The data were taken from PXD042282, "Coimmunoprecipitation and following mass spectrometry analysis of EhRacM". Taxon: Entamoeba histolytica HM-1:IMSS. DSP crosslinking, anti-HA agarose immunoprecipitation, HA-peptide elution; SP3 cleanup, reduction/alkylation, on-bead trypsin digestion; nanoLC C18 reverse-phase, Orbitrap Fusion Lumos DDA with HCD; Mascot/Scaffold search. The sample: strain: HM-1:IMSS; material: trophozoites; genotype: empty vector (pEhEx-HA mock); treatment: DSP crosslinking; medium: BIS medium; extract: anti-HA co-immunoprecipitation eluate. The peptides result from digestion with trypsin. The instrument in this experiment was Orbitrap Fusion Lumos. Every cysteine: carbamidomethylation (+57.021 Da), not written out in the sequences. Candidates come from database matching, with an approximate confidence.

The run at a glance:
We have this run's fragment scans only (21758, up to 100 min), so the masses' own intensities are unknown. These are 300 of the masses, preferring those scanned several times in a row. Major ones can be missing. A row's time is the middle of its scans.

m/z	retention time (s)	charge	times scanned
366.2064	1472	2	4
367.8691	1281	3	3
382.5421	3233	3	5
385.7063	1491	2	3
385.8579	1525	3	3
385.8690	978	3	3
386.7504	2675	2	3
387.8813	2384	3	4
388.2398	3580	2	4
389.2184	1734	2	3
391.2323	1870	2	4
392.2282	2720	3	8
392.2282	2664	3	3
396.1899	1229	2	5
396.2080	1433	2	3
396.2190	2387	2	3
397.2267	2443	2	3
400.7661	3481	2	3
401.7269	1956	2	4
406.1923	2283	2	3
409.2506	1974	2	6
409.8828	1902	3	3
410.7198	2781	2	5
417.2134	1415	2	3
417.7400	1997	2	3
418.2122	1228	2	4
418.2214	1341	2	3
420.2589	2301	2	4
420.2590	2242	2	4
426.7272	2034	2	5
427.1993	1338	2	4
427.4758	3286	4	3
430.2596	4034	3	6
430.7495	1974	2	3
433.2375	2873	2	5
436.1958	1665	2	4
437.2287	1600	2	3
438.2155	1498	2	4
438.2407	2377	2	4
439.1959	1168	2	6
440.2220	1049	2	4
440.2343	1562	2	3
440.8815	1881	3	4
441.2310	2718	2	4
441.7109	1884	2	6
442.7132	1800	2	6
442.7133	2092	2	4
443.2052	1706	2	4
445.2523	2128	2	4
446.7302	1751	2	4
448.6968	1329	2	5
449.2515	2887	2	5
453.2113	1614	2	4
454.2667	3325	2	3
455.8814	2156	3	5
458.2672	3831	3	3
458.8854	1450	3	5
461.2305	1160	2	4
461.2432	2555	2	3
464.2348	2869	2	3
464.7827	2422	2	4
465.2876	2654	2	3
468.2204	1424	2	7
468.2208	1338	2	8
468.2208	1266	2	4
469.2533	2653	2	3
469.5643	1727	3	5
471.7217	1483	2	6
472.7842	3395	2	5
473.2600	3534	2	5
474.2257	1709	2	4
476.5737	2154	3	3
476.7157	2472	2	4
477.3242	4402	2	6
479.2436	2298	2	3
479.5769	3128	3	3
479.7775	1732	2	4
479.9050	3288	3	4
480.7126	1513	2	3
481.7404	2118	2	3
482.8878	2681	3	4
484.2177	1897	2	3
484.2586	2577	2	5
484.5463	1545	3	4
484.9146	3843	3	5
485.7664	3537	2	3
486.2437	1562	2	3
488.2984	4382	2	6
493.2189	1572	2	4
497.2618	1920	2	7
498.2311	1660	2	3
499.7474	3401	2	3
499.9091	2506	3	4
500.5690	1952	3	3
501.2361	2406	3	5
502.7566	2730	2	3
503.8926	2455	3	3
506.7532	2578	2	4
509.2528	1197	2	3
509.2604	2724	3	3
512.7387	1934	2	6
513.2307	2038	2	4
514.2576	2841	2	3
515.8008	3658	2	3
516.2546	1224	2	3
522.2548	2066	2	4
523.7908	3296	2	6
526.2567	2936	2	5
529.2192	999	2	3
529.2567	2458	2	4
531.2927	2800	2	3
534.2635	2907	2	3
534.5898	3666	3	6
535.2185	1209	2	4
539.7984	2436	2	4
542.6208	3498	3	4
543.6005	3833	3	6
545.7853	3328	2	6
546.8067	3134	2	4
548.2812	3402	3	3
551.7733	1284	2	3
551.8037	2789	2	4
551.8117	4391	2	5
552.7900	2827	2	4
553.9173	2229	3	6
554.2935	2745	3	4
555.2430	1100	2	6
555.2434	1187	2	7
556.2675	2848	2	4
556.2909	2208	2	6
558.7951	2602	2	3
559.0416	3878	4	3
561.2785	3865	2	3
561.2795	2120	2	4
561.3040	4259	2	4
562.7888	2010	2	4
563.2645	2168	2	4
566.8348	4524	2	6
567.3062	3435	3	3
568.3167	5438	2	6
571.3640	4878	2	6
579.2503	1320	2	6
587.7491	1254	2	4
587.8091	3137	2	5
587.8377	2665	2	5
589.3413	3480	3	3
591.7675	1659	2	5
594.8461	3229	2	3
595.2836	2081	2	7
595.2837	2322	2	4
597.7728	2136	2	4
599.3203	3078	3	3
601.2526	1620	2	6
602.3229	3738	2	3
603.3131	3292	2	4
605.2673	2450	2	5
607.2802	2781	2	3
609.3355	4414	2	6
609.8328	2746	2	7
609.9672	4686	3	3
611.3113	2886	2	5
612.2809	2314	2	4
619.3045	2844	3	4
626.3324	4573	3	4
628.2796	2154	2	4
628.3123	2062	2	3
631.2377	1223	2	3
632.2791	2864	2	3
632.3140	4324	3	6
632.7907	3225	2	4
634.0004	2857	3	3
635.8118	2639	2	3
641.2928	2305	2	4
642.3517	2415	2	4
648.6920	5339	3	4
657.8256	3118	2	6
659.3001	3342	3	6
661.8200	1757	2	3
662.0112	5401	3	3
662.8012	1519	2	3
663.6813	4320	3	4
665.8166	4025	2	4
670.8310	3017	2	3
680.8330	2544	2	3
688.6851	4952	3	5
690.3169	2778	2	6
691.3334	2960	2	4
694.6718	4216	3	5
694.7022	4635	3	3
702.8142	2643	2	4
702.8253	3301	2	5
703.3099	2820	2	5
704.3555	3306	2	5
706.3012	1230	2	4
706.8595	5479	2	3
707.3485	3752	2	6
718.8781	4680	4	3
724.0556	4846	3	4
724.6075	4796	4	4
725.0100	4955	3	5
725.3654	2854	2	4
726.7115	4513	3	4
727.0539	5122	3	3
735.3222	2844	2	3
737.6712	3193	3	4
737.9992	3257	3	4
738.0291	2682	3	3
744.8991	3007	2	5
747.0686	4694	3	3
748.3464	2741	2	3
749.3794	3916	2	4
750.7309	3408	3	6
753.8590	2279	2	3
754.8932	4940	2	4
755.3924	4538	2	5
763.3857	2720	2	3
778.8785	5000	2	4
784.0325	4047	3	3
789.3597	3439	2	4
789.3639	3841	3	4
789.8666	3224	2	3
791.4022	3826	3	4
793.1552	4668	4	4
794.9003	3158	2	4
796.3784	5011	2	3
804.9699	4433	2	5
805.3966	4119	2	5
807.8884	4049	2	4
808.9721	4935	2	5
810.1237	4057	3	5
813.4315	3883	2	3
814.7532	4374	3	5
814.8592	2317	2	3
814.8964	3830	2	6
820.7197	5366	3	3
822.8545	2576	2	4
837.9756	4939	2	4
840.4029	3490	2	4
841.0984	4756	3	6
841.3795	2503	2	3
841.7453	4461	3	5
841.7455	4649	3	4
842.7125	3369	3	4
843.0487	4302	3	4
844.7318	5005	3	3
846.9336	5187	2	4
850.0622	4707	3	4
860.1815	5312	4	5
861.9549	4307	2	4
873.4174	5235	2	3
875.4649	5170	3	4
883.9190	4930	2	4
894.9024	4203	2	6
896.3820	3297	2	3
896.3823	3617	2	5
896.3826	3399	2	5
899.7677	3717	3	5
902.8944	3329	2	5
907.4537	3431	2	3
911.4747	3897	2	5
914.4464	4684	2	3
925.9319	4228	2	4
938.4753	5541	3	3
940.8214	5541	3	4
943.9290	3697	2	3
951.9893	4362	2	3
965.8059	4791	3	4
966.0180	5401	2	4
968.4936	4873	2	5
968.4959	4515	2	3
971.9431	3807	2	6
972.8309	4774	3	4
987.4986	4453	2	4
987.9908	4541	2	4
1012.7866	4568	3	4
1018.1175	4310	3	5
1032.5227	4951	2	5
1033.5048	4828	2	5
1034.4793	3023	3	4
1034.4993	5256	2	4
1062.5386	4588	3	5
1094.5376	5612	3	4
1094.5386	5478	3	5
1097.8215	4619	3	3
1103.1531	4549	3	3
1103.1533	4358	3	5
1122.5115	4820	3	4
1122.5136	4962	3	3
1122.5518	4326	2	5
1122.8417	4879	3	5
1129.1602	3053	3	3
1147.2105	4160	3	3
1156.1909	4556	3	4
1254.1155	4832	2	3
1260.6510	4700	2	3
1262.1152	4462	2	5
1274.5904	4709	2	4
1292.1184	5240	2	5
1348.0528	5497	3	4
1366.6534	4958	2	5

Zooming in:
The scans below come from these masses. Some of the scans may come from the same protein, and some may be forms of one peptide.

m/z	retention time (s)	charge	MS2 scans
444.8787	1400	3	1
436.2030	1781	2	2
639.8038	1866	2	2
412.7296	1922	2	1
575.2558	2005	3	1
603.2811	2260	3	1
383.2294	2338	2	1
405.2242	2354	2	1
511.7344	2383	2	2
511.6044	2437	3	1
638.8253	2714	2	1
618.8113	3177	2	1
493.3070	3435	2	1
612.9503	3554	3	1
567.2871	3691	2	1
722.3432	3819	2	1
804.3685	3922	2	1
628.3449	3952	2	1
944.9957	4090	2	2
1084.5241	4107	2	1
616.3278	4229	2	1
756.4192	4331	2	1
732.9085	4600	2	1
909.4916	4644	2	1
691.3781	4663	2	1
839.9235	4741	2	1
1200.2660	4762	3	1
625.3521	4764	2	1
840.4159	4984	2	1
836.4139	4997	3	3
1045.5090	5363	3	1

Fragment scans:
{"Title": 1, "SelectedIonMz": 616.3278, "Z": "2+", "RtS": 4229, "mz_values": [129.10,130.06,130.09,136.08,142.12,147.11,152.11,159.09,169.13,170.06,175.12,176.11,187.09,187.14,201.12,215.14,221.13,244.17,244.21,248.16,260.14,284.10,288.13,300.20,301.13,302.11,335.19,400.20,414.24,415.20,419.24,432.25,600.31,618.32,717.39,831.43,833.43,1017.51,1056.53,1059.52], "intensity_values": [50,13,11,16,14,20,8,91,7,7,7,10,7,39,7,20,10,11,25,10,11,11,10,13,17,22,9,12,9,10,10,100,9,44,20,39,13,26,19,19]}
Peak annotations: 147.11 -> y_1 +K; 248.16 -> y_2 +T; 335.19 -> y_3 +S; 432.25 -> y_4 +P; 618.32 -> y_5 +W; 717.39 -> y_6 +V; 831.43 -> y_7 +N; 1017.51 -> y_8 +W; 215.14 -> b_2 +LT; 129.10 -> y_1-H2O; 130.09 -> y_1-NH3; 414.24 -> y_4-H2O; 600.31 -> y_5-H2O; 187.14 -> a_2; 260.14 -> internal TW-CO; 288.13 -> internal TW; 301.13 -> internal WN; 400.20 -> internal WNV; 159.09 -> imm(W)
Peptide candidates: {"LTWNVWPSTK": "99%"}

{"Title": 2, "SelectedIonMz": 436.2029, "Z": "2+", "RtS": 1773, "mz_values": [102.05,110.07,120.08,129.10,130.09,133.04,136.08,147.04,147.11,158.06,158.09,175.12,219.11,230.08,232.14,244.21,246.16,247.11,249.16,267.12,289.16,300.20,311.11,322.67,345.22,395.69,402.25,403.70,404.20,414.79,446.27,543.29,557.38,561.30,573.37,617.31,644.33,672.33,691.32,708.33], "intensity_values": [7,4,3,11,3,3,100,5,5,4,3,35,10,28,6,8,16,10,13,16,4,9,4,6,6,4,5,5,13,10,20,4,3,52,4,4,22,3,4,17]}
Peak annotations: 175.12 -> y_1 +R; 232.14 -> y_2 +G; 345.22 -> y_3 +L; 446.27 -> y_4 +T; 561.30 -> y_5 +D; 708.33 -> y_6 +M(ox); 311.11 -> b_2 +YM(ox); 158.09 -> y_1-NH3; 543.29 -> y_5-H2O; 644.33 -> y_6-CH4SO; 247.11 -> b_2-CH4SO; 404.20 -> prec-CH4SO++; 136.08 -> imm(Y)
Peptide candidates: {"YM(ox)DTLGR": "99%"}

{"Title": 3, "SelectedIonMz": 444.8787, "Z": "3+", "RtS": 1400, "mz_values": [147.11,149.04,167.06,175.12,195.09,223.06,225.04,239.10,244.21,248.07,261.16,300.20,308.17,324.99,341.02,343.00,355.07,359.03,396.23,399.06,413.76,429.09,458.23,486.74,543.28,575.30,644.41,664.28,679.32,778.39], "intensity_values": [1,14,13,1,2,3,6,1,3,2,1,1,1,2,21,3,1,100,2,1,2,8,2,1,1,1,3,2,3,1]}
Peak annotations: 147.11 -> y_1 +K; 261.16 -> y_2 +N; 679.32 -> y_6; 778.39 -> y_7 +V; 458.23 -> y_8++ +H; 486.74 -> y_9++ +G; 543.28 -> y_10++ +I; 248.07 -> b_2 +SC
Peptide candidates: {"SCIGHVTTSENK": "90%"}

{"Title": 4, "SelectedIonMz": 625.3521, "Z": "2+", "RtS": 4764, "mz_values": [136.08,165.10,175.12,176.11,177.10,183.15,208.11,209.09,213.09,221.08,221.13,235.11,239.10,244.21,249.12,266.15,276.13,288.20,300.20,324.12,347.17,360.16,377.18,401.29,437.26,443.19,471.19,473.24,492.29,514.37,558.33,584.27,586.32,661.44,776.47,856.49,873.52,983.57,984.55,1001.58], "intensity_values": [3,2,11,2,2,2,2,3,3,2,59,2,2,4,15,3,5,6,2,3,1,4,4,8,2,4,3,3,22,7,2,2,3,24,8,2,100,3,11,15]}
Peak annotations: 175.12 -> y_1 +R; 288.20 -> y_2 +I; 401.29 -> y_3 +L; 514.37 -> y_4 +L; 661.44 -> y_5 +F; 776.47 -> y_6 +D; 873.52 -> y_7 +P; 437.26 -> y_7++; 1001.58 -> y_8 +Q; 249.12 -> b_2 +TF; 377.18 -> b_3 +Q; 856.49 -> y_7-NH3; 983.57 -> y_8-H2O; 984.55 -> y_8-NH3; 492.29 -> y_8-H2O++; 360.16 -> b_3-NH3; 221.13 -> a_2; 213.09 -> internal PD; 276.13 -> internal FQ; 473.24 -> internal PDFL; 586.32 -> internal PDFLL
Peptide candidates: {"TFQPDFLLIR": "99%"}

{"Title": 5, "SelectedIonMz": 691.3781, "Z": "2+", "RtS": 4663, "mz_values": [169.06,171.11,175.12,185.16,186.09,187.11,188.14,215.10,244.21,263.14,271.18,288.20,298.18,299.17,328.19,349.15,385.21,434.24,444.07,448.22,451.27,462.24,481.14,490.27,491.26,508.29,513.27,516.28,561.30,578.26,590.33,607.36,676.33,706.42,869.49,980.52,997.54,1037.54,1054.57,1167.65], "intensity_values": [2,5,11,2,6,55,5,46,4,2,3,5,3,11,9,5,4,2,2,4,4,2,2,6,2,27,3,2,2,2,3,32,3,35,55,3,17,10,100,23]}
Peak annotations: 175.12 -> y_1 +R; 288.20 -> y_2 +L; 451.27 -> y_3 +Y; 508.29 -> y_4 +G; 607.36 -> y_5 +V; 706.42 -> y_6 +V; 869.49 -> y_7 +Y; 997.54 -> y_8 +Q; 1054.57 -> y_9 +G; 1167.65 -> y_10 +I; 215.10 -> b_2 +DV; 328.19 -> b_3 +I; 385.21 -> b_4 +G; 513.27 -> b_5 +Q; 676.33 -> b_6 +Y; 271.18 -> y_2-NH3; 434.24 -> y_3-NH3; 491.26 -> y_4-NH3; 590.33 -> y_5-NH3; 980.52 -> y_8-NH3; 1037.54 -> y_9-NH3; 187.11 -> a_2; 171.11 -> internal IG; 186.09 -> internal GQ; 263.14 -> internal YV; 299.17 -> internal IGQ; 349.15 -> internal GQY; 448.22 -> internal GQYV; 462.24 -> internal IGQY
Peptide candidates: {"DVIGQYVVGYLR": "99%"}

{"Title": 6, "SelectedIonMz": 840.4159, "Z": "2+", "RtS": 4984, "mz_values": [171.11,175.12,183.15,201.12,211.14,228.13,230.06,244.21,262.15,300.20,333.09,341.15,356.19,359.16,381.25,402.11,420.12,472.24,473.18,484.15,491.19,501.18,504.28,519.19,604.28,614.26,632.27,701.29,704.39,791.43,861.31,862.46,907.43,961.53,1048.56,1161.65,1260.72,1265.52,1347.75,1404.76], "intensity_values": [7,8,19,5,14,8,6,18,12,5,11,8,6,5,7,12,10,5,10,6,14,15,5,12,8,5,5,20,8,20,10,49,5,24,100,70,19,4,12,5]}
Peak annotations: 175.12 -> y_1 +R; 262.15 -> y_2 +S; 504.28 -> y_4 +LE; 704.39 -> y_6 +SL; 791.43 -> y_7 +S; 862.46 -> y_8 +A; 961.53 -> y_9 +V; 1048.56 -> y_10 +S; 1161.65 -> y_11 +I; 1260.72 -> y_12 +V; 1347.75 -> y_13 +S; 1404.76 -> y_14 +G; 333.09 -> b_3 +CN(deam)G; 420.12 -> b_4 +S; 519.19 -> b_5 +V; 632.27 -> b_6 +I; 402.11 -> b_4-H2O; 501.18 -> b_5-H2O; 614.26 -> b_6-H2O; 701.29 -> b_7-H2O; 491.19 -> a_5; 604.28 -> a_6; 171.11 -> internal VA; 201.12 -> internal IS; 359.16 -> internal N(deam)GSV
Peptide candidates: {"CN(deam)GSVISVASSLLESR": "99%"}

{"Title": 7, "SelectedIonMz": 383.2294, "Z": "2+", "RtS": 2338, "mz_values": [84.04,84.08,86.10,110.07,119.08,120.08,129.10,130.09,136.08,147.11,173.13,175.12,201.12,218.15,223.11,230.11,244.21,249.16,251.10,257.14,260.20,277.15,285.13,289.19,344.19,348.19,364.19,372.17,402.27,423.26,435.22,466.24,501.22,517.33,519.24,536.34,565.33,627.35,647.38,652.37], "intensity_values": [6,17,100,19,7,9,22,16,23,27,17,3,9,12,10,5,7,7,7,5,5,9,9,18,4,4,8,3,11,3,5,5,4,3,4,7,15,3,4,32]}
Peak annotations: 147.11 -> y_1 +K; 218.15 -> y_2 +A; 289.19 -> y_3 +A; 402.27 -> y_4 +L; 565.33 -> y_5 +Y; 652.37 -> y_6 +S; 201.12 -> b_2 +LS; 364.19 -> b_3 +Y; 129.10 -> y_1-H2O; 130.09 -> y_1-NH3; 173.13 -> a_2; 223.11 -> internal SY-CO; 249.16 -> internal YL-CO; 251.10 -> internal SY; 277.15 -> internal YL; 348.19 -> internal YLA; 435.22 -> internal SYLA; 84.08 -> imm(K-NH3); 86.10 -> imm(L/I); 136.08 -> imm(Y)
Peptide candidates: {"LSYLAAK": "99%"}

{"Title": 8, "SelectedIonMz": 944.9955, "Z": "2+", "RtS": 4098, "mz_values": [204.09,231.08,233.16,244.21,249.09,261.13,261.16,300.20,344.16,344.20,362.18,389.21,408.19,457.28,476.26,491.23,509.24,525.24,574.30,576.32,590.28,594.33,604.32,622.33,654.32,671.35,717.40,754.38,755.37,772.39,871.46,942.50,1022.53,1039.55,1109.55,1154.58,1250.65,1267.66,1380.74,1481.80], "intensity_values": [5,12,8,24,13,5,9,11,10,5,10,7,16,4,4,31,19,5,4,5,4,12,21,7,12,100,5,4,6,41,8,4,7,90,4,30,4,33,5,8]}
Peak annotations: 389.21 -> y_3 +NQK; 574.30 -> y_5 +GQ; 671.35 -> y_6 +P; 772.39 -> y_7 +T; 871.46 -> y_8 +V; 942.50 -> y_9 +A; 1039.55 -> y_10 +P; 1154.58 -> y_11 +D; 1267.66 -> y_12 +L; 1380.74 -> y_13 +I; 1481.80 -> y_14 +T; 261.16 -> b_2 +FL; 408.19 -> b_3 +M(ox); 509.24 -> b_4 +T; 622.33 -> b_5 +I; 654.32 -> y_6-NH3; 754.38 -> y_7-H2O; 755.37 -> y_7-NH3; 1022.53 -> y_10-NH3; 344.20 -> b_3-CH4SO; 491.23 -> b_4-H2O; 604.32 -> b_5-H2O; 717.40 -> b_6-H2O; 233.16 -> a_2; 594.33 -> a_5; 231.08 -> internal M(ox)T-H2O; 249.09 -> internal M(ox)T; 261.13 -> internal LM(ox); 344.16 -> internal LM(ox)T-H2O; 362.18 -> internal LM(ox)T; 525.24 -> internal PGQNQ
Peptide candidates: {"FLM(ox)TILDPAVTPGQNQK": "99%"}

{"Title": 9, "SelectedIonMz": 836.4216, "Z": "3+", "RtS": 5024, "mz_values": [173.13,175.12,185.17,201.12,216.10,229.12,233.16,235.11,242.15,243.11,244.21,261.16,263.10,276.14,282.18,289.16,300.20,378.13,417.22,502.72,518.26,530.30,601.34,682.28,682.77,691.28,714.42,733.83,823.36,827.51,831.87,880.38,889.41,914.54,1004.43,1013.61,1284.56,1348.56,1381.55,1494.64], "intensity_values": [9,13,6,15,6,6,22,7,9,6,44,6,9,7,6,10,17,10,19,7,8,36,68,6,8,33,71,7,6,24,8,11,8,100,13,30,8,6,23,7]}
Peak annotations: 175.12 -> y_1 +R; 289.16 -> y_2 +N; 417.22 -> y_3 +Q; 530.30 -> y_4 +L; 601.34 -> y_5 +A; 714.42 -> y_6 +I; 827.51 -> y_7 +L; 914.54 -> y_8 +S; 1013.61 -> y_9 +V; 276.14 -> b_2 +M(ox)K; 518.26 -> b_4 +LE; 889.41 -> b_7 +NQE; 1004.43 -> b_8 +D; 502.72 -> b_8++; 1381.55 -> b_11 +FDD; 691.28 -> b_11++; 1494.64 -> b_12 +L; 682.28 -> b_11-H2O++; 682.77 -> b_11-NH3++; 831.87 -> b_14-H2O++; 173.13 -> internal SL-CO; 201.12 -> internal SL; 229.12 -> internal DL; 235.11 -> internal DF-CO; 242.15 -> internal LQ; 243.11 -> internal NQ; 263.10 -> internal DF; 378.13 -> internal DFD
Peptide candidates: {"M(ox)KLENQEDFDDLVSLIALQNR": "99%"}

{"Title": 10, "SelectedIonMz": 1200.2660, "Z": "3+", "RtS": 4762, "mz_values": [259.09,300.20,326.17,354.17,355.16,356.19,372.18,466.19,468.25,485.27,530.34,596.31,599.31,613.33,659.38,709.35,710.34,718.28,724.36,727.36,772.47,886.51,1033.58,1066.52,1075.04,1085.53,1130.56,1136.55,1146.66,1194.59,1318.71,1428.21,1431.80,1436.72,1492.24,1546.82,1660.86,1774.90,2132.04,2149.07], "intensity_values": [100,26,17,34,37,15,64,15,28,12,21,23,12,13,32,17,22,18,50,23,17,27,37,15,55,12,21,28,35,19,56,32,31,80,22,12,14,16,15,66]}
Peak annotations: 530.34 -> y_4; 659.38 -> y_5 +E; 772.47 -> y_6 +I; 886.51 -> y_7 +N; 1033.58 -> y_8 +F; 1146.66 -> y_9 +I; 1318.71 -> y_11 +GD; 1431.80 -> y_12 +I; 1546.82 -> y_13 +D; 1660.86 -> y_14 +N; 1774.90 -> y_15 +N; 2149.07 -> y_18 +PNY; 1075.04 -> y_18++; 1436.72 -> y_24++; 259.09 -> b_2 +EE; 372.18 -> b_3 +I; 599.31 -> b_5 +LN; 727.36 -> b_6 +Q; 1194.59 -> b_10; 2132.04 -> y_18-NH3; 1066.52 -> y_18-NH3++; 1130.56 -> y_19-NH3++; 1428.21 -> y_24-NH3++; 1492.24 -> y_25-NH3++; 354.17 -> b_3-H2O; 709.35 -> b_6-H2O; 710.34 -> b_6-NH3; 355.16 -> internal PQE; 356.19 -> internal LNQ; 468.25 -> internal PQEI; 596.31 -> internal PQEIQ; 718.28 -> internal PNYNND; 724.36 -> internal PQEIQQ
Peptide candidates: {"EEILNQPQEIQQPNYNNDIGDIFNIENLKR": "99%"}

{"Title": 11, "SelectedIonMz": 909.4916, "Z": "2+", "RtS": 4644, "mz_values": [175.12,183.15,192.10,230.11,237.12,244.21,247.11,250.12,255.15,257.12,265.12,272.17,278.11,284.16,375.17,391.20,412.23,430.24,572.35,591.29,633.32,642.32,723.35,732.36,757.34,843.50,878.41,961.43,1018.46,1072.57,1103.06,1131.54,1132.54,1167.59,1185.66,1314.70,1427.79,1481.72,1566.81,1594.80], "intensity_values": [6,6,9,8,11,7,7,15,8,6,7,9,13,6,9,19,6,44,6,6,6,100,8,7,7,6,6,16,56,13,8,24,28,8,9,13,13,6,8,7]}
Peak annotations: 175.12 -> y_1 +R; 572.35 -> y_5; 843.50 -> y_8 +SAI; 1072.57 -> y_10 +ND; 1185.66 -> y_11 +L; 1314.70 -> y_12 +E; 1427.79 -> y_13 +I; 278.11 -> b_2 +NY; 391.20 -> b_3 +I; 633.32 -> b_5 +IE; 250.12 -> a_2
Peptide candidates: {"NYIIELNDSAIGLVQR": "99%"}
Likely interfering peptide: YTQQGGSRPFGISTLIGGFDPDGTPR, charge 3, m/z 908.79; its peaks: 265.12 -> b_2; 272.17 -> y_2; 430.24 -> y_4; 642.32 -> y_6; 757.34 -> y_7; 878.41 -> b_8; 961.43 -> y_9; 1018.46 -> y_10; 1131.54 -> y_11

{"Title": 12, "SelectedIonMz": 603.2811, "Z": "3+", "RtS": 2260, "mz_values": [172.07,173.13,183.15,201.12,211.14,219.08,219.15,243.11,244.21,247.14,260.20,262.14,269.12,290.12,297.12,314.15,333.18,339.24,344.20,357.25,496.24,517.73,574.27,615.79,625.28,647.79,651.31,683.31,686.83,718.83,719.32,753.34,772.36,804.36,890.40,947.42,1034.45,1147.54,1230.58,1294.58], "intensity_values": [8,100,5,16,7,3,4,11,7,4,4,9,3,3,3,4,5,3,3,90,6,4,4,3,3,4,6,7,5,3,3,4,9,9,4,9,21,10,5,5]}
Peak annotations: 262.14 -> y_2 +DK; 333.18 -> y_3 +A; 496.24 -> y_4 +Y; 625.28 -> y_5 +E; 753.34 -> y_6 +Q; 890.40 -> y_7 +H; 947.42 -> y_8 +G; 1034.45 -> y_9 +S; 517.73 -> y_9++; 1147.54 -> y_10 +I; 574.27 -> y_10++; 1294.58 -> y_11 +M(ox); 647.79 -> y_11++; 683.31 -> y_12++ +A; 718.83 -> y_13++ +A; 804.36 -> y_15++ +GN; 201.12 -> b_2 +SL; 1230.58 -> y_11-CH4SO; 615.79 -> y_11-CH4SO++; 651.31 -> y_12-CH4SO++; 686.83 -> y_13-CH4SO++; 772.36 -> y_15-CH4SO++; 173.13 -> a_2; 172.07 -> internal GN; 219.08 -> internal AM(ox); 243.11 -> internal GNA; 290.12 -> internal AAM(ox); 314.15 -> internal GNAA
Peptide candidates: {"SLGNAAM(ox)ISGHQEYADK": "99%"}

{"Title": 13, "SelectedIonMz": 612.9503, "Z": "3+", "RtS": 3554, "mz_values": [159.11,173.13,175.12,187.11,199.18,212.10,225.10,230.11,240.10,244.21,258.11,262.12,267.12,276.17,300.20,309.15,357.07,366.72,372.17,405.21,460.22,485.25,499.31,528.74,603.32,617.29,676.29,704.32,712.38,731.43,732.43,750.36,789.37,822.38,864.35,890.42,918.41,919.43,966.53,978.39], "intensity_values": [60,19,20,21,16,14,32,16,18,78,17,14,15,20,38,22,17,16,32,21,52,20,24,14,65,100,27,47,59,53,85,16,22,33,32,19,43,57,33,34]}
Peak annotations: 175.12 -> y_1 +R; 276.17 -> y_2 +T; 405.21 -> y_3 +E; 617.29 -> y_5 +PD; 309.15 -> y_5++; 704.32 -> y_6 +S; 864.35 -> y_7 +C; 978.39 -> y_8 +N; 225.10 -> b_2 +SH; 372.17 -> b_3 +F; 485.25 -> b_4 +L; 712.38 -> b_6 +QV
Peptide candidates: {"SHFLQVFNCSPDETR": "99%"}

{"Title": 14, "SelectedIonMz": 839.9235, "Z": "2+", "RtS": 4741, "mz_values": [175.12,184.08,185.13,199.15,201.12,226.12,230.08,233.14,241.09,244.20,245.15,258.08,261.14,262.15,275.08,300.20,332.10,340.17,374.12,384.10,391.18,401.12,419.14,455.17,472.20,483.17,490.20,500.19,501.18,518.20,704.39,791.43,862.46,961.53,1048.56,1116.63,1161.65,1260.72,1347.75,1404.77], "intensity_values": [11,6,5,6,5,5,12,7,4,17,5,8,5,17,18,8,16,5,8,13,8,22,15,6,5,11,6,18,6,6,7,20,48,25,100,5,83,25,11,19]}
Compared with scan 6, this peptide measures about 0.98 Da lighter. Recurring here: scan 6's y_7, y_8, y_9, y_10, y_11, y_12, y_13 and y_14. Moved by the same mass: scan 6's b_3 to 332.10, b_4 to 419.14, b_5 to 518.20.
Peak annotations: 175.12 -> y_1 +R; 262.15 -> y_2 +S; 704.39 -> y_6; 791.43 -> y_7 +S; 862.46 -> y_8 +A; 961.53 -> y_9 +V; 1048.56 -> y_10 +S; 1161.65 -> y_11 +I; 1260.72 -> y_12 +V; 1347.75 -> y_13 +S; 1404.77 -> y_14 +G; 275.08 -> b_2 +CN; 332.10 -> b_3 +G; 419.14 -> b_4 +S; 518.20 -> b_5 +V; 401.12 -> b_4-H2O; 500.19 -> b_5-H2O; 501.18 -> b_5-NH3
Peptide candidates: {"CNGSVISVASSLLESR": "99%"}

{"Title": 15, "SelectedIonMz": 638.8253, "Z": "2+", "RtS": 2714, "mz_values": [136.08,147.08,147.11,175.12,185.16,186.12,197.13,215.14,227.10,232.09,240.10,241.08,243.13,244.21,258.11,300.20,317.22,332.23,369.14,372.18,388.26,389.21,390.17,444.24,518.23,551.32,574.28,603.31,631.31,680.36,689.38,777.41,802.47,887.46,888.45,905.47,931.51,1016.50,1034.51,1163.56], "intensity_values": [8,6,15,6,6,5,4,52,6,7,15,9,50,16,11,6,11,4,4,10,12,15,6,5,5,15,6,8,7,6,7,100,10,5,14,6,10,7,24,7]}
Peak annotations: 147.11 -> y_1 +K; 317.22 -> y_3 +GL; 388.26 -> y_4 +A; 551.32 -> y_5 +Y; 680.36 -> y_6 +E; 777.41 -> y_7 +P; 389.21 -> y_7++; 905.47 -> y_8 +Q; 1034.51 -> y_9 +E; 1163.56 -> y_10 +E; 243.13 -> b_2 +LE; 372.18 -> b_3 +E; 887.46 -> y_8-H2O; 888.45 -> y_8-NH3; 444.24 -> y_8-H2O++; 1016.50 -> y_9-H2O; 215.14 -> a_2; 227.10 -> internal PE; 240.10 -> internal EQ-H2O; 258.11 -> internal EQ; 390.17 -> internal PEY; 518.23 -> internal QPEY; 631.31 -> internal PEYAGL; 136.08 -> imm(Y)
Peptide candidates: {"LEEQPEYAGLK": "99%"}

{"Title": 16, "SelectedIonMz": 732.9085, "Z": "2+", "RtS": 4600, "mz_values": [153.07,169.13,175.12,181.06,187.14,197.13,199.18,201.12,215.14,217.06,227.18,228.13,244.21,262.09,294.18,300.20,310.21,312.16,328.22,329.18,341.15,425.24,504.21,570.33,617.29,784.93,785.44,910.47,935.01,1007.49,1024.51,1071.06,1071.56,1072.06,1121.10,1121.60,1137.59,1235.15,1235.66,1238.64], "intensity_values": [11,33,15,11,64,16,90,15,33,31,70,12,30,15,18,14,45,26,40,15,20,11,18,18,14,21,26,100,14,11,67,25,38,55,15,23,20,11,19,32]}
Peak annotations: 294.18 -> y_2 +FK; 570.33 -> y_4 +YL; 910.47 -> y_7 +PNE; 1024.51 -> y_8 +N; 1137.59 -> y_9 +I; 1238.64 -> y_10 +T; 227.18 -> b_2 +LL; 328.22 -> b_3 +T; 1007.49 -> y_8-NH3; 310.21 -> b_3-H2O; 199.18 -> a_2; 187.14 -> internal LT-CO; 197.13 -> internal LT-H2O; 215.14 -> internal LT; 228.13 -> internal IN; 329.18 -> internal TIN; 341.15 -> internal PNE; 504.21 -> internal PNEY; 617.29 -> internal PNEYL
Peptide candidates: {"LLTINPNEYLFK": "99%"}

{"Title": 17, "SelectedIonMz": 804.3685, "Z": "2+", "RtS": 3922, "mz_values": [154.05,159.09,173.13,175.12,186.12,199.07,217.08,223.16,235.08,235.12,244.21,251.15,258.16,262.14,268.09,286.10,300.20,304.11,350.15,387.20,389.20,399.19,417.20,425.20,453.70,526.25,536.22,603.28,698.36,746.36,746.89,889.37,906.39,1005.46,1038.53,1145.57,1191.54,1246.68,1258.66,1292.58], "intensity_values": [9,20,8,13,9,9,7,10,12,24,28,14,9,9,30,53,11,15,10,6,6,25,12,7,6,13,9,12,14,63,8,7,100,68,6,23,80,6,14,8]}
Peak annotations: 175.12 -> y_1 +R; 536.22 -> y_4 +CNS; 746.36 -> y_6 +PI; 906.39 -> y_7 +C; 453.70 -> y_7++; 1005.46 -> y_8 +V; 1191.54 -> y_9 +W; 217.08 -> b_2 +DT; 304.11 -> b_3 +S; 417.20 -> b_4 +I; 603.28 -> b_5 +W; 889.37 -> y_7-NH3; 199.07 -> b_2-H2O; 286.10 -> b_3-H2O; 399.19 -> b_4-H2O; 389.20 -> a_4; 387.20 -> internal SIW; 159.09 -> imm(W)
Peptide candidates: {"DTSIWVCPICNSR": "99%"}

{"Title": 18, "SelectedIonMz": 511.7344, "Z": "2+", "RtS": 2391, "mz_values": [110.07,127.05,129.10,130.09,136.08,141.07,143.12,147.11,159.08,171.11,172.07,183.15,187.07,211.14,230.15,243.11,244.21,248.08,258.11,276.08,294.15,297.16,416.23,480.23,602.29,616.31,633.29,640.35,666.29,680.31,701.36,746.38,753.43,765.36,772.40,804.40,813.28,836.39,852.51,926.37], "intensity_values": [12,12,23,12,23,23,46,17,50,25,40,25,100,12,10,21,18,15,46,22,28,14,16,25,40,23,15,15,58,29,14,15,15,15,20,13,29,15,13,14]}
Peak annotations: 147.11 -> y_1 +K; 294.15 -> y_2 +M(ox); 480.23 -> y_3 +W; 666.29 -> y_5 +AD; 765.36 -> y_6 +V; 836.39 -> y_7 +A; 187.07 -> b_2 +GE; 258.11 -> b_3 +A; 129.10 -> y_1-H2O; 130.09 -> y_1-NH3; 230.15 -> y_2-CH4SO; 416.23 -> y_3-CH4SO; 602.29 -> y_5-CH4SO; 701.36 -> y_6-CH4SO; 772.40 -> y_7-CH4SO; 159.08 -> a_2
Peptide candidates: {"GEAVADWM(ox)K": "99%"}

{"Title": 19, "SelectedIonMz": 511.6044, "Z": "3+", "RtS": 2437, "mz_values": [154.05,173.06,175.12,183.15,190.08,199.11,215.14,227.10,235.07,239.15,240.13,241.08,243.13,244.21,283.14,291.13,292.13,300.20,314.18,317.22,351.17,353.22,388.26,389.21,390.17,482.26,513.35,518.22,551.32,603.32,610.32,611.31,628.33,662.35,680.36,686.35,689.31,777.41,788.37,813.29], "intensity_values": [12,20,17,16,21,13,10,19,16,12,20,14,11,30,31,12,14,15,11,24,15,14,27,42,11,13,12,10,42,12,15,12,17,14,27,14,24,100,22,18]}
Relative to scan 15, this peptide measures about 256.16 Da heavier. Shared peaks include that scan's y_3, y_4, y_5, y_6, y_7 and y_7++. Shifted by that mass: scan 15's b_3 to 628.33 (b_5 here).
Peak annotations: 317.22 -> y_3 +GLK; 388.26 -> y_4 +A; 551.32 -> y_5 +Y; 680.36 -> y_6 +E; 777.41 -> y_7 +P; 389.21 -> y_7++; 628.33 -> b_5; 662.35 -> y_6-H2O; 239.15 -> b_2-H2O; 240.13 -> b_2-NH3; 353.22 -> b_3-NH3; 482.26 -> b_4-NH3; 610.32 -> b_5-H2O; 611.31 -> b_5-NH3; 199.11 -> internal PE-CO; 215.14 -> internal LE-CO; 227.10 -> internal PE; 243.13 -> internal LE; 292.13 -> internal YAG; 390.17 -> internal PEY; 518.22 -> internal QPEY
Peptide candidates: {"QKLEEQPEYAGLK": "99%"}

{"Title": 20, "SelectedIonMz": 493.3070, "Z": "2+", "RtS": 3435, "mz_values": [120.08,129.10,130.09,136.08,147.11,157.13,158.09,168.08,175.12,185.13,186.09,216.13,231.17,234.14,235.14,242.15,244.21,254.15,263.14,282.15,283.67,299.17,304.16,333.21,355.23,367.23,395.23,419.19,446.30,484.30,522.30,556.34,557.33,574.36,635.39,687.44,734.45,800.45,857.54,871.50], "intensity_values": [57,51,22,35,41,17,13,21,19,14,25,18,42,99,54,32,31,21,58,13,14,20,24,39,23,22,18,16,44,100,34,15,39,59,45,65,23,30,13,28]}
Peak annotations: 147.11 -> y_1 +K; 234.14 -> y_2 +S; 333.21 -> y_3 +V; 446.30 -> y_4 +L; 574.36 -> y_5 +Q; 687.44 -> y_6 +I; 857.54 -> y_8 +GI; 186.09 -> b_2 +QG; 299.17 -> b_3 +I; 129.10 -> y_1-H2O; 130.09 -> y_1-NH3; 216.13 -> y_2-H2O; 556.34 -> y_5-H2O; 557.33 -> y_5-NH3; 168.08 -> b_2-H2O; 282.15 -> b_3-NH3; 395.23 -> b_4-NH3; 522.30 -> b_5-H2O; 635.39 -> b_6-H2O; 734.45 -> b_7-H2O; 158.09 -> a_2; 484.30 -> prec-H2O++; 242.15 -> internal IQ; 355.23 -> internal IIQ
Peptide candidates: {"QGIIQLVSK": "99%"}

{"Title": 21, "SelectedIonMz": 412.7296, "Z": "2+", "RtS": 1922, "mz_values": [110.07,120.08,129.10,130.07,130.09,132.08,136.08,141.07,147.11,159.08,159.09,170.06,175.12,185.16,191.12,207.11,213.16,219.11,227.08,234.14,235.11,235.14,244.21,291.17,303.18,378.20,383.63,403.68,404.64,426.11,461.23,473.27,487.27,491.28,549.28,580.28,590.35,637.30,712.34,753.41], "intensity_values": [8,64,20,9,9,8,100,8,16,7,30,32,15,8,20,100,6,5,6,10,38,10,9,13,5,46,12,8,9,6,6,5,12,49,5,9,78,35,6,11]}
Peak annotations: 147.11 -> y_1 +K; 234.14 -> y_2 +S; 291.17 -> y_3 +G; 378.20 -> y_4 +S; 491.28 -> y_5 +L; 590.35 -> y_6 +V; 753.41 -> y_7 +Y; 235.11 -> b_2 +AY; 129.10 -> y_1-H2O; 130.09 -> y_1-NH3; 473.27 -> y_5-H2O; 207.11 -> a_2; 185.16 -> internal VL-CO; 213.16 -> internal VL; 136.08 -> imm(Y)
Peptide candidates: {"AYVLSGSK": "99%"}

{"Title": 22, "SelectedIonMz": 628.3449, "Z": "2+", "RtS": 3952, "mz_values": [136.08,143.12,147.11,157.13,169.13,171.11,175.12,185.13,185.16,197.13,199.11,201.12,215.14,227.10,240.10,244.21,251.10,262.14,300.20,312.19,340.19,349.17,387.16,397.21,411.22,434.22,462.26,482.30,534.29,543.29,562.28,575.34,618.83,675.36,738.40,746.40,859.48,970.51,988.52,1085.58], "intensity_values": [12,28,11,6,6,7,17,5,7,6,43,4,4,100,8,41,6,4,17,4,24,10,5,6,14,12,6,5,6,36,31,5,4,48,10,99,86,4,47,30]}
Peak annotations: 175.12 -> y_1 +R; 434.22 -> y_3 +CV; 562.28 -> y_4 +Q; 675.36 -> y_5 +L; 746.40 -> y_6 +A; 859.48 -> y_7 +I; 988.52 -> y_8 +E; 1085.58 -> y_9 +P; 543.29 -> y_9++; 171.11 -> b_2 +GL; 397.21 -> b_4 +PE; 970.51 -> y_8-H2O; 534.29 -> y_9-H2O++; 143.12 -> a_2; 157.13 -> internal IA-CO; 185.13 -> internal IA; 199.11 -> internal PE-CO; 227.10 -> internal PE; 340.19 -> internal LPE; 411.22 -> internal PEIA
Peptide candidates: {"GLPEIALQCVR": "99%"}

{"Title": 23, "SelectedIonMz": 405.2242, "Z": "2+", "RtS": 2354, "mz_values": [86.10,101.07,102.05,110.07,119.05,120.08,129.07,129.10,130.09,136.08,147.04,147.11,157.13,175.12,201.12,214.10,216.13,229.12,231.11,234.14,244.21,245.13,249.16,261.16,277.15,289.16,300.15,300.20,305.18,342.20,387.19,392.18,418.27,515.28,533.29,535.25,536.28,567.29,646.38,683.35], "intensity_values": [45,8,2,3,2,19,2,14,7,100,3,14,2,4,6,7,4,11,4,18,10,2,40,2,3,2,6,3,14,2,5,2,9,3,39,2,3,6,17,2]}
Peak annotations: 147.11 -> y_1 +K; 234.14 -> y_2 +S; 305.18 -> y_3 +A; 418.27 -> y_4 +L; 533.29 -> y_5 +D; 646.38 -> y_6 +I; 277.15 -> b_2 +YI; 392.18 -> b_3 +D; 129.10 -> y_1-H2O; 130.09 -> y_1-NH3; 216.13 -> y_2-H2O; 201.12 -> y_4-NH3++; 515.28 -> y_5-H2O; 249.16 -> a_2; 229.12 -> internal ID; 300.15 -> internal DLA; 342.20 -> internal IDL; 387.19 -> internal DLAS; 86.10 -> imm(L/I); 136.08 -> imm(Y)
Peptide candidates: {"YIDLASK": "99%"}

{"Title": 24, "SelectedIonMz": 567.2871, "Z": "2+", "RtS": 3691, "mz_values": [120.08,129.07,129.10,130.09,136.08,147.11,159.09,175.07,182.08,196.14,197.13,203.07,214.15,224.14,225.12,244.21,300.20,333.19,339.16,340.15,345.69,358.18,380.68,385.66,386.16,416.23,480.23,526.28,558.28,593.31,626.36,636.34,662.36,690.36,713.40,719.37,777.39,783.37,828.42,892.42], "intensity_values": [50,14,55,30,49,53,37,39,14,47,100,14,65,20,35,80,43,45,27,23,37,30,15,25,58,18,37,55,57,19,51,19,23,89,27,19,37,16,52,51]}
Peak annotations: 147.11 -> y_1 +K; 333.19 -> y_2 +W; 480.23 -> y_3 +M(ox); 593.31 -> y_4 +L; 690.36 -> y_5 +P; 345.69 -> y_5++; 777.39 -> y_6 +S; 892.42 -> y_7 +D; 129.10 -> y_1-H2O; 130.09 -> y_1-NH3; 416.23 -> y_3-CH4SO; 626.36 -> y_5-CH4SO; 713.40 -> y_6-CH4SO; 828.42 -> y_7-CH4SO; 224.14 -> b_2-H2O; 225.12 -> b_2-NH3; 339.16 -> b_3-H2O; 340.15 -> b_3-NH3; 636.34 -> b_6-H2O; 783.37 -> b_7-H2O; 214.15 -> a_2; 558.28 -> prec-H2O++; 175.07 -> internal DS-CO; 203.07 -> internal DS; 358.18 -> internal PLM(ox); 159.09 -> imm(W)
Peptide candidates: {"QLDSPLM(ox)WK": "99%"}

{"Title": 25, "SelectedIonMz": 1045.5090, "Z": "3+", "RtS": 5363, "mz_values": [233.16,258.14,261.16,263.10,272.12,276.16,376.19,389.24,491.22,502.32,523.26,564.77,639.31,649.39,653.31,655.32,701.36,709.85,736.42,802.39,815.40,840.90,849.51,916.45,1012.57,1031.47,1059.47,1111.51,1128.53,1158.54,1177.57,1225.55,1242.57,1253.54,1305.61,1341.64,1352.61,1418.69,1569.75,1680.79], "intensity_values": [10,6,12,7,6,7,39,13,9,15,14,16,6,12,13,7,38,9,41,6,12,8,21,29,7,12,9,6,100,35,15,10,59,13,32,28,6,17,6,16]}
Peak annotations: 376.19 -> y_3 +SNR; 491.22 -> y_4 +D; 701.36 -> y_6 +PL; 815.40 -> y_7 +N; 916.45 -> y_8 +T; 1031.47 -> y_9 +D; 1128.53 -> y_10 +P; 564.77 -> y_10++; 1242.57 -> y_11 +N; 1341.64 -> y_12 +V; 1569.75 -> y_14 +DI; 1059.47 -> b_10; 1158.54 -> b_11 +V; 1305.61 -> b_12 +F; 653.31 -> b_12++; 1418.69 -> b_13 +L; 709.85 -> b_13++; 1680.79 -> b_15 +FD; 840.90 -> b_15++; 1111.51 -> y_10-NH3; 1225.55 -> y_11-NH3; 272.12 -> b_3-H2O; 233.16 -> internal FL-CO; 261.16 -> internal FL; 263.10 -> internal FD; 523.26 -> internal FLFD; 655.32 -> internal PHSSFV
Peptide candidates: {"TSTVDPHSSFVFLFDIVNPDTNPLDSNR": "99%"}

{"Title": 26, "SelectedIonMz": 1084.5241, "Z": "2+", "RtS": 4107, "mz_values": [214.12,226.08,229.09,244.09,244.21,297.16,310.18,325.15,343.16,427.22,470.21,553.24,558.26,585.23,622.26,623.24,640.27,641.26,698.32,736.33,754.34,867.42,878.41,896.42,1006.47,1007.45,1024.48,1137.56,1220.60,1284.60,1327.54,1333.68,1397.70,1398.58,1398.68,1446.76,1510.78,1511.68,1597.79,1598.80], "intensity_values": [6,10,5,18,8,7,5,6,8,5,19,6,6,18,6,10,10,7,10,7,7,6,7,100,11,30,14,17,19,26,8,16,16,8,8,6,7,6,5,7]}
Peak annotations: 310.18 -> y_2 +YK; 470.21 -> y_3 +C; 585.23 -> y_4 +D; 698.32 -> y_5 +L; 896.42 -> y_7 +PT; 1024.48 -> y_8 +Q; 1137.56 -> y_9 +I; 1284.60 -> y_10 +M(ox); 1597.79 -> y_13 +SLI; 244.09 -> b_2 +EN; 343.16 -> b_3 +V; 878.41 -> y_7-H2O; 1006.47 -> y_8-H2O; 1007.45 -> y_8-NH3; 1220.60 -> y_10-CH4SO; 1333.68 -> y_11-CH4SO; 1446.76 -> y_12-CH4SO; 226.08 -> b_2-H2O; 325.15 -> b_3-H2O; 553.24 -> b_5-H2O; 640.27 -> b_6-H2O; 641.26 -> b_6-NH3; 754.34 -> b_7-NH3; 867.42 -> b_8-NH3; 214.12 -> internal NV; 229.09 -> internal NN; 427.22 -> internal PTLD; 1598.80 -> y_13 13C
Peptide candidates: {"ENVNNSLIM(ox)IQPTLDCYK": "99%"}

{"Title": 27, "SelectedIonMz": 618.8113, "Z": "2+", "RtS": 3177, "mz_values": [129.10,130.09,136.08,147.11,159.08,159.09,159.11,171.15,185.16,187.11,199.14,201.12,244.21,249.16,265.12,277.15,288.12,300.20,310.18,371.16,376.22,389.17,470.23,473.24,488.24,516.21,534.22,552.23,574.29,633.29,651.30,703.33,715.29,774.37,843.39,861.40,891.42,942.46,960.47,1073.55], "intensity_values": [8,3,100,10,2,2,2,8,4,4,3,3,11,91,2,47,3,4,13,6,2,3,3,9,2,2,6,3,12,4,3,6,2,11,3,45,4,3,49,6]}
Peak annotations: 147.11 -> y_1 +K; 310.18 -> y_2 +Y; 473.24 -> y_3 +Y; 574.29 -> y_4 +T; 703.33 -> y_5 +E; 774.37 -> y_6 +A; 861.40 -> y_7 +S; 960.47 -> y_8 +V; 1073.55 -> y_9 +L; 277.15 -> b_2 +YL; 376.22 -> b_3 +V; 129.10 -> y_1-H2O; 130.09 -> y_1-NH3; 843.39 -> y_7-H2O; 942.46 -> y_8-H2O; 249.16 -> a_2; 159.08 -> internal SA; 159.11 -> internal VS-CO; 187.11 -> internal VS; 265.12 -> internal TY; 288.12 -> internal SAE; 389.17 -> internal SAET; 136.08 -> imm(Y)
Peptide candidates: {"YLVSAETYYK": "99%"}

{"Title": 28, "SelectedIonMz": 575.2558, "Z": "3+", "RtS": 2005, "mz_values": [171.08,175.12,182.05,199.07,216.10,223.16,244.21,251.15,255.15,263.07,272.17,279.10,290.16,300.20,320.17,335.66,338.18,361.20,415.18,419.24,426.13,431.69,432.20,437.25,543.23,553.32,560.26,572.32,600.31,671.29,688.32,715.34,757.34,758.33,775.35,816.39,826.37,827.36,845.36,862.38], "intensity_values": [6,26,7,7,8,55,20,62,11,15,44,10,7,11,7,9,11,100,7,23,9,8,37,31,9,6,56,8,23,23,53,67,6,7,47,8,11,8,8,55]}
Peak annotations: 175.12 -> y_1 +R; 272.17 -> y_2 +P; 432.20 -> y_3 +C; 560.26 -> y_4 +Q; 688.32 -> y_5 +Q; 775.35 -> y_6 +S; 251.15 -> b_2 +HI; 338.18 -> b_3 +S; 437.25 -> b_4 +V; 600.31 -> b_5 +Y; 715.34 -> b_6 +D; 862.38 -> b_7 +M(ox); 431.69 -> b_7++; 255.15 -> y_2-NH3; 415.18 -> y_3-NH3; 543.23 -> y_4-NH3; 671.29 -> y_5-NH3; 757.34 -> y_6-H2O; 758.33 -> y_6-NH3; 845.36 -> y_7-NH3; 320.17 -> b_3-H2O; 419.24 -> b_4-H2O; 223.16 -> a_2; 572.32 -> a_5; 216.10 -> internal SQ; 263.07 -> internal DM(ox); 279.10 -> internal YD; 426.13 -> internal YDM(ox)
Peptide candidates: {"HISVYDM(ox)SSQQCPR": "99%"}

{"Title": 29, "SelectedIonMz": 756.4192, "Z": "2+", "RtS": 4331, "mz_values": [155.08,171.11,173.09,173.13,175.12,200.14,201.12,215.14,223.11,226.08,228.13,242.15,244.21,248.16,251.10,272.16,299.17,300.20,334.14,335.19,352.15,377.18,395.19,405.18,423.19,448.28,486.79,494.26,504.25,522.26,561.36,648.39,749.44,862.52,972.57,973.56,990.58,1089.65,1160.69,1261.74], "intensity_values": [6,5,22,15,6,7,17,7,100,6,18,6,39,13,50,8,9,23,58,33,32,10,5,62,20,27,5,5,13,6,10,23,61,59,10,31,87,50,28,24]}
Peak annotations: 248.16 -> y_2 +TK; 335.19 -> y_3 +S; 448.28 -> y_4 +L; 561.36 -> y_5 +I; 648.39 -> y_6 +S; 749.44 -> y_7 +T; 862.52 -> y_8 +L; 990.58 -> y_9 +Q; 1089.65 -> y_10 +V; 1160.69 -> y_11 +A; 1261.74 -> y_12 +T; 251.10 -> b_2 +SY; 352.15 -> b_3 +T; 423.19 -> b_4 +A; 522.26 -> b_5 +V; 972.57 -> y_9-H2O; 973.56 -> y_9-NH3; 486.79 -> y_9-H2O++; 334.14 -> b_3-H2O; 405.18 -> b_4-H2O; 504.25 -> b_5-H2O; 223.11 -> a_2; 395.19 -> a_4; 494.26 -> a_5; 155.08 -> internal TA-H2O; 171.11 -> internal AV; 173.09 -> internal TA; 173.13 -> internal SI-CO; 200.14 -> internal VQ-CO; 201.12 -> internal SI; 215.14 -> internal LT; 228.13 -> internal VQ; 242.15 -> internal QL; 272.16 -> internal TAV; 299.17 -> internal AVQ
Peptide candidates: {"SYTAVQLTSILSTK": "99%"}

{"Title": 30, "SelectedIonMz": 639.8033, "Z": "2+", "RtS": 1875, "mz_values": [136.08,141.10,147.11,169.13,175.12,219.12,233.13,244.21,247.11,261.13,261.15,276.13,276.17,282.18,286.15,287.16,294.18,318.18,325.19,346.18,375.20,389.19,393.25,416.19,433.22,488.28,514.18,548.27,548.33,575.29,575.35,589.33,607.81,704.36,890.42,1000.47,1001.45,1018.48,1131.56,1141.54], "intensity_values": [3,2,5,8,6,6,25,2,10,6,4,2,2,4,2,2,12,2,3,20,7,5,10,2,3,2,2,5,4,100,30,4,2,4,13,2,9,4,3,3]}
Peak annotations: 147.11 -> y_1 +K; 261.15 -> y_2 +N; 375.20 -> y_3 +N; 488.28 -> y_4 +L; 589.33 -> y_5 +T; 704.36 -> y_6 +D; 890.42 -> y_8 +GE; 1018.48 -> y_9 +Q; 1131.56 -> y_10 +L; 261.13 -> b_2 +M(ox)L; 389.19 -> b_3 +Q; 1000.47 -> y_9-H2O; 1001.45 -> y_9-NH3; 325.19 -> b_3-CH4SO; 233.13 -> a_2; 607.81 -> prec-CH4SO++
Peptide candidates: {"M(ox)LQGEDTLNNK": "99%"}

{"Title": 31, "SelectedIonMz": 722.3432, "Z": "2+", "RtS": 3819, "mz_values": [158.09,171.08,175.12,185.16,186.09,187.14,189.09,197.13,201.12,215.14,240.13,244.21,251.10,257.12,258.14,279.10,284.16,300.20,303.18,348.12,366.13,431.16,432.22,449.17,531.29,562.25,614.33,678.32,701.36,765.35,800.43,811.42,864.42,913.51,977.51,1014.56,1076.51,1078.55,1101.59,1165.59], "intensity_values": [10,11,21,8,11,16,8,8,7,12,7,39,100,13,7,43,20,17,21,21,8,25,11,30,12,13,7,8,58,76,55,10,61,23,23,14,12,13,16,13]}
Peak annotations: 175.12 -> y_1 +R; 303.18 -> y_2 +Q; 432.22 -> y_3 +E; 531.29 -> y_4 +V; 678.32 -> y_5 +M(ox); 765.35 -> y_6 +S; 864.42 -> y_7 +V; 977.51 -> y_8 +L; 1078.55 -> y_9 +T; 1165.59 -> y_10 +S; 279.10 -> b_2 +DY; 366.13 -> b_3 +S; 158.09 -> y_1-NH3; 614.33 -> y_5-CH4SO; 701.36 -> y_6-CH4SO; 800.43 -> y_7-CH4SO; 913.51 -> y_8-CH4SO; 1014.56 -> y_9-CH4SO; 1101.59 -> y_10-CH4SO; 348.12 -> b_3-H2O; 449.17 -> b_4-H2O; 562.25 -> b_5-H2O; 251.10 -> a_2; 171.08 -> internal ST-H2O; 187.14 -> internal TL-CO; 189.09 -> internal ST; 197.13 -> internal TL-H2O; 215.14 -> internal TL
Peptide candidates: {"DYSTLVSM(ox)VEQR": "99%"}

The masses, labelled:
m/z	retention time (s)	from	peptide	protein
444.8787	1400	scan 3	SCIGHVTTSENK	Protein transport protein SEC23 (A0A8U0WPJ2)
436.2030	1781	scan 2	YM(ox)DTLGR	Protein transport protein SEC23 (A0A8U0WPJ2)
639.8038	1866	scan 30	M(ox)LQGEDTLNNK	Protein transport protein SEC23 (A0A8U0WPJ2)
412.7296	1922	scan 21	AYVLSGSK	Protein transport protein SEC23 (A0A8U0WPJ2)
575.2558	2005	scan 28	HISVYDM(ox)SSQQCPR	Protein transport protein SEC23 (A0A8U0WPJ2)
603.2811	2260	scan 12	SLGNAAM(ox)ISGHQEYADK	Coatomer alpha subunit, putative (A0A8U0WPY0)
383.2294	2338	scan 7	LSYLAAK	Coatomer alpha subunit, putative (A0A8U0WPY0)
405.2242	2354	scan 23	YIDLASK	Synapsin, putative (C4LWZ5)
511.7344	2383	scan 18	GEAVADWM(ox)K	Protein transport protein SEC23 (A0A8U0WPJ2)
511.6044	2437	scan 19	QKLEEQPEYAGLK	Protein transport protein SEC23 (A0A8U0WPJ2)
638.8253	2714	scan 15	LEEQPEYAGLK	Protein transport protein SEC23 (A0A8U0WPJ2)
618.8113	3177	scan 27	YLVSAETYYK	Protein transport protein SEC23 (A0A8U0WPJ2)
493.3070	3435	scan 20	QGIIQLVSK	Protein transport protein SEC23 (A0A8U0WPJ2)
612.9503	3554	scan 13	SHFLQVFNCSPDETR	Protein transport protein SEC23 (A0A8U0WPJ2)
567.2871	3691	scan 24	QLDSPLM(ox)WK	Coatomer alpha subunit, putative (A0A8U0WPY0)
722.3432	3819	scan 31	DYSTLVSM(ox)VEQR	Coatomer alpha subunit, putative (A0A8U0WPY0)
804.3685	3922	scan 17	DTSIWVCPICNSR	Protein transport protein SEC23 (A0A8U0WPJ2)
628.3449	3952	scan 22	GLPEIALQCVR	Coatomer alpha subunit, putative (A0A8U0WPY0)
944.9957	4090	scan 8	FLM(ox)TILDPAVTPGQNQK	Protein transport protein SEC23 (A0A8U0WPJ2)
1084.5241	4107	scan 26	ENVNNSLIM(ox)IQPTLDCYK	Protein transport protein SEC23 (A0A8U0WPJ2)
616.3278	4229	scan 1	LTWNVWPSTK	Protein transport protein SEC23 (A0A8U0WPJ2)
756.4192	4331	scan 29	SYTAVQLTSILSTK	Protein transport protein SEC23 (A0A8U0WPJ2)
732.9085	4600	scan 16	LLTINPNEYLFK	Coatomer alpha subunit, putative (A0A8U0WPY0)
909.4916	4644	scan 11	NYIIELNDSAIGLVQR	Synapsin, putative (C4LWZ5)
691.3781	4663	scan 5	DVIGQYVVGYLR	Coatomer alpha subunit, putative (A0A8U0WPY0)
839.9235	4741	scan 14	CNGSVISVASSLLESR	Protein transport protein SEC23 (A0A8U0WPJ2)
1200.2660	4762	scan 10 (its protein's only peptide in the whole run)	EEILNQPQEIQQPNYNNDIGDIFNIENLKR	Uncharacterized protein (C4M2Y6) (rests on one peptide)
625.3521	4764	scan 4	TFQPDFLLIR	Synapsin, putative (C4LWZ5)
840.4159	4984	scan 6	CN(deam)GSVISVASSLLESR	Protein transport protein SEC23 (A0A8U0WPJ2)
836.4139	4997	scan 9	M(ox)KLENQEDFDDLVSLIALQNR	Synapsin, putative (C4LWZ5)
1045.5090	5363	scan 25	TSTVDPHSSFVFLFDIVNPDTNPLDSNR	Protein transport protein SEC23 (A0A8U0WPJ2)

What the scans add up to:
- Scans 1, 2, 3, 6, 8, 13, 14, 15, 17, 18, 19, 20, 21, 25, 26, 27, 28, 29 and 30: 18 peptides of Protein transport protein SEC23 (EHI_175480, A0A8U0WPJ2). These scans cover residues 14-23, 74-86, 156-191, 230-245, 288-297, 354-364, 381-392, 414-457, 554-568, 577-594, 628-649 and 684-700 of its 726 residues.
- Scans 4, 9, 11 and 23: 4 peptides of Synapsin, putative (EHI_127220, C4LWZ5). These scans cover residues 75-84, 176-196, 250-256 and 276-291 of its 314 residues.
- Scans 5, 7, 12, 16, 22, 24 and 31: 7 peptides of Coatomer alpha subunit, putative (EHI_088090, A0A8U0WPY0). These scans cover residues 569-580, 587-610, 613-623, 647-672 and 737-743 of its 795 residues.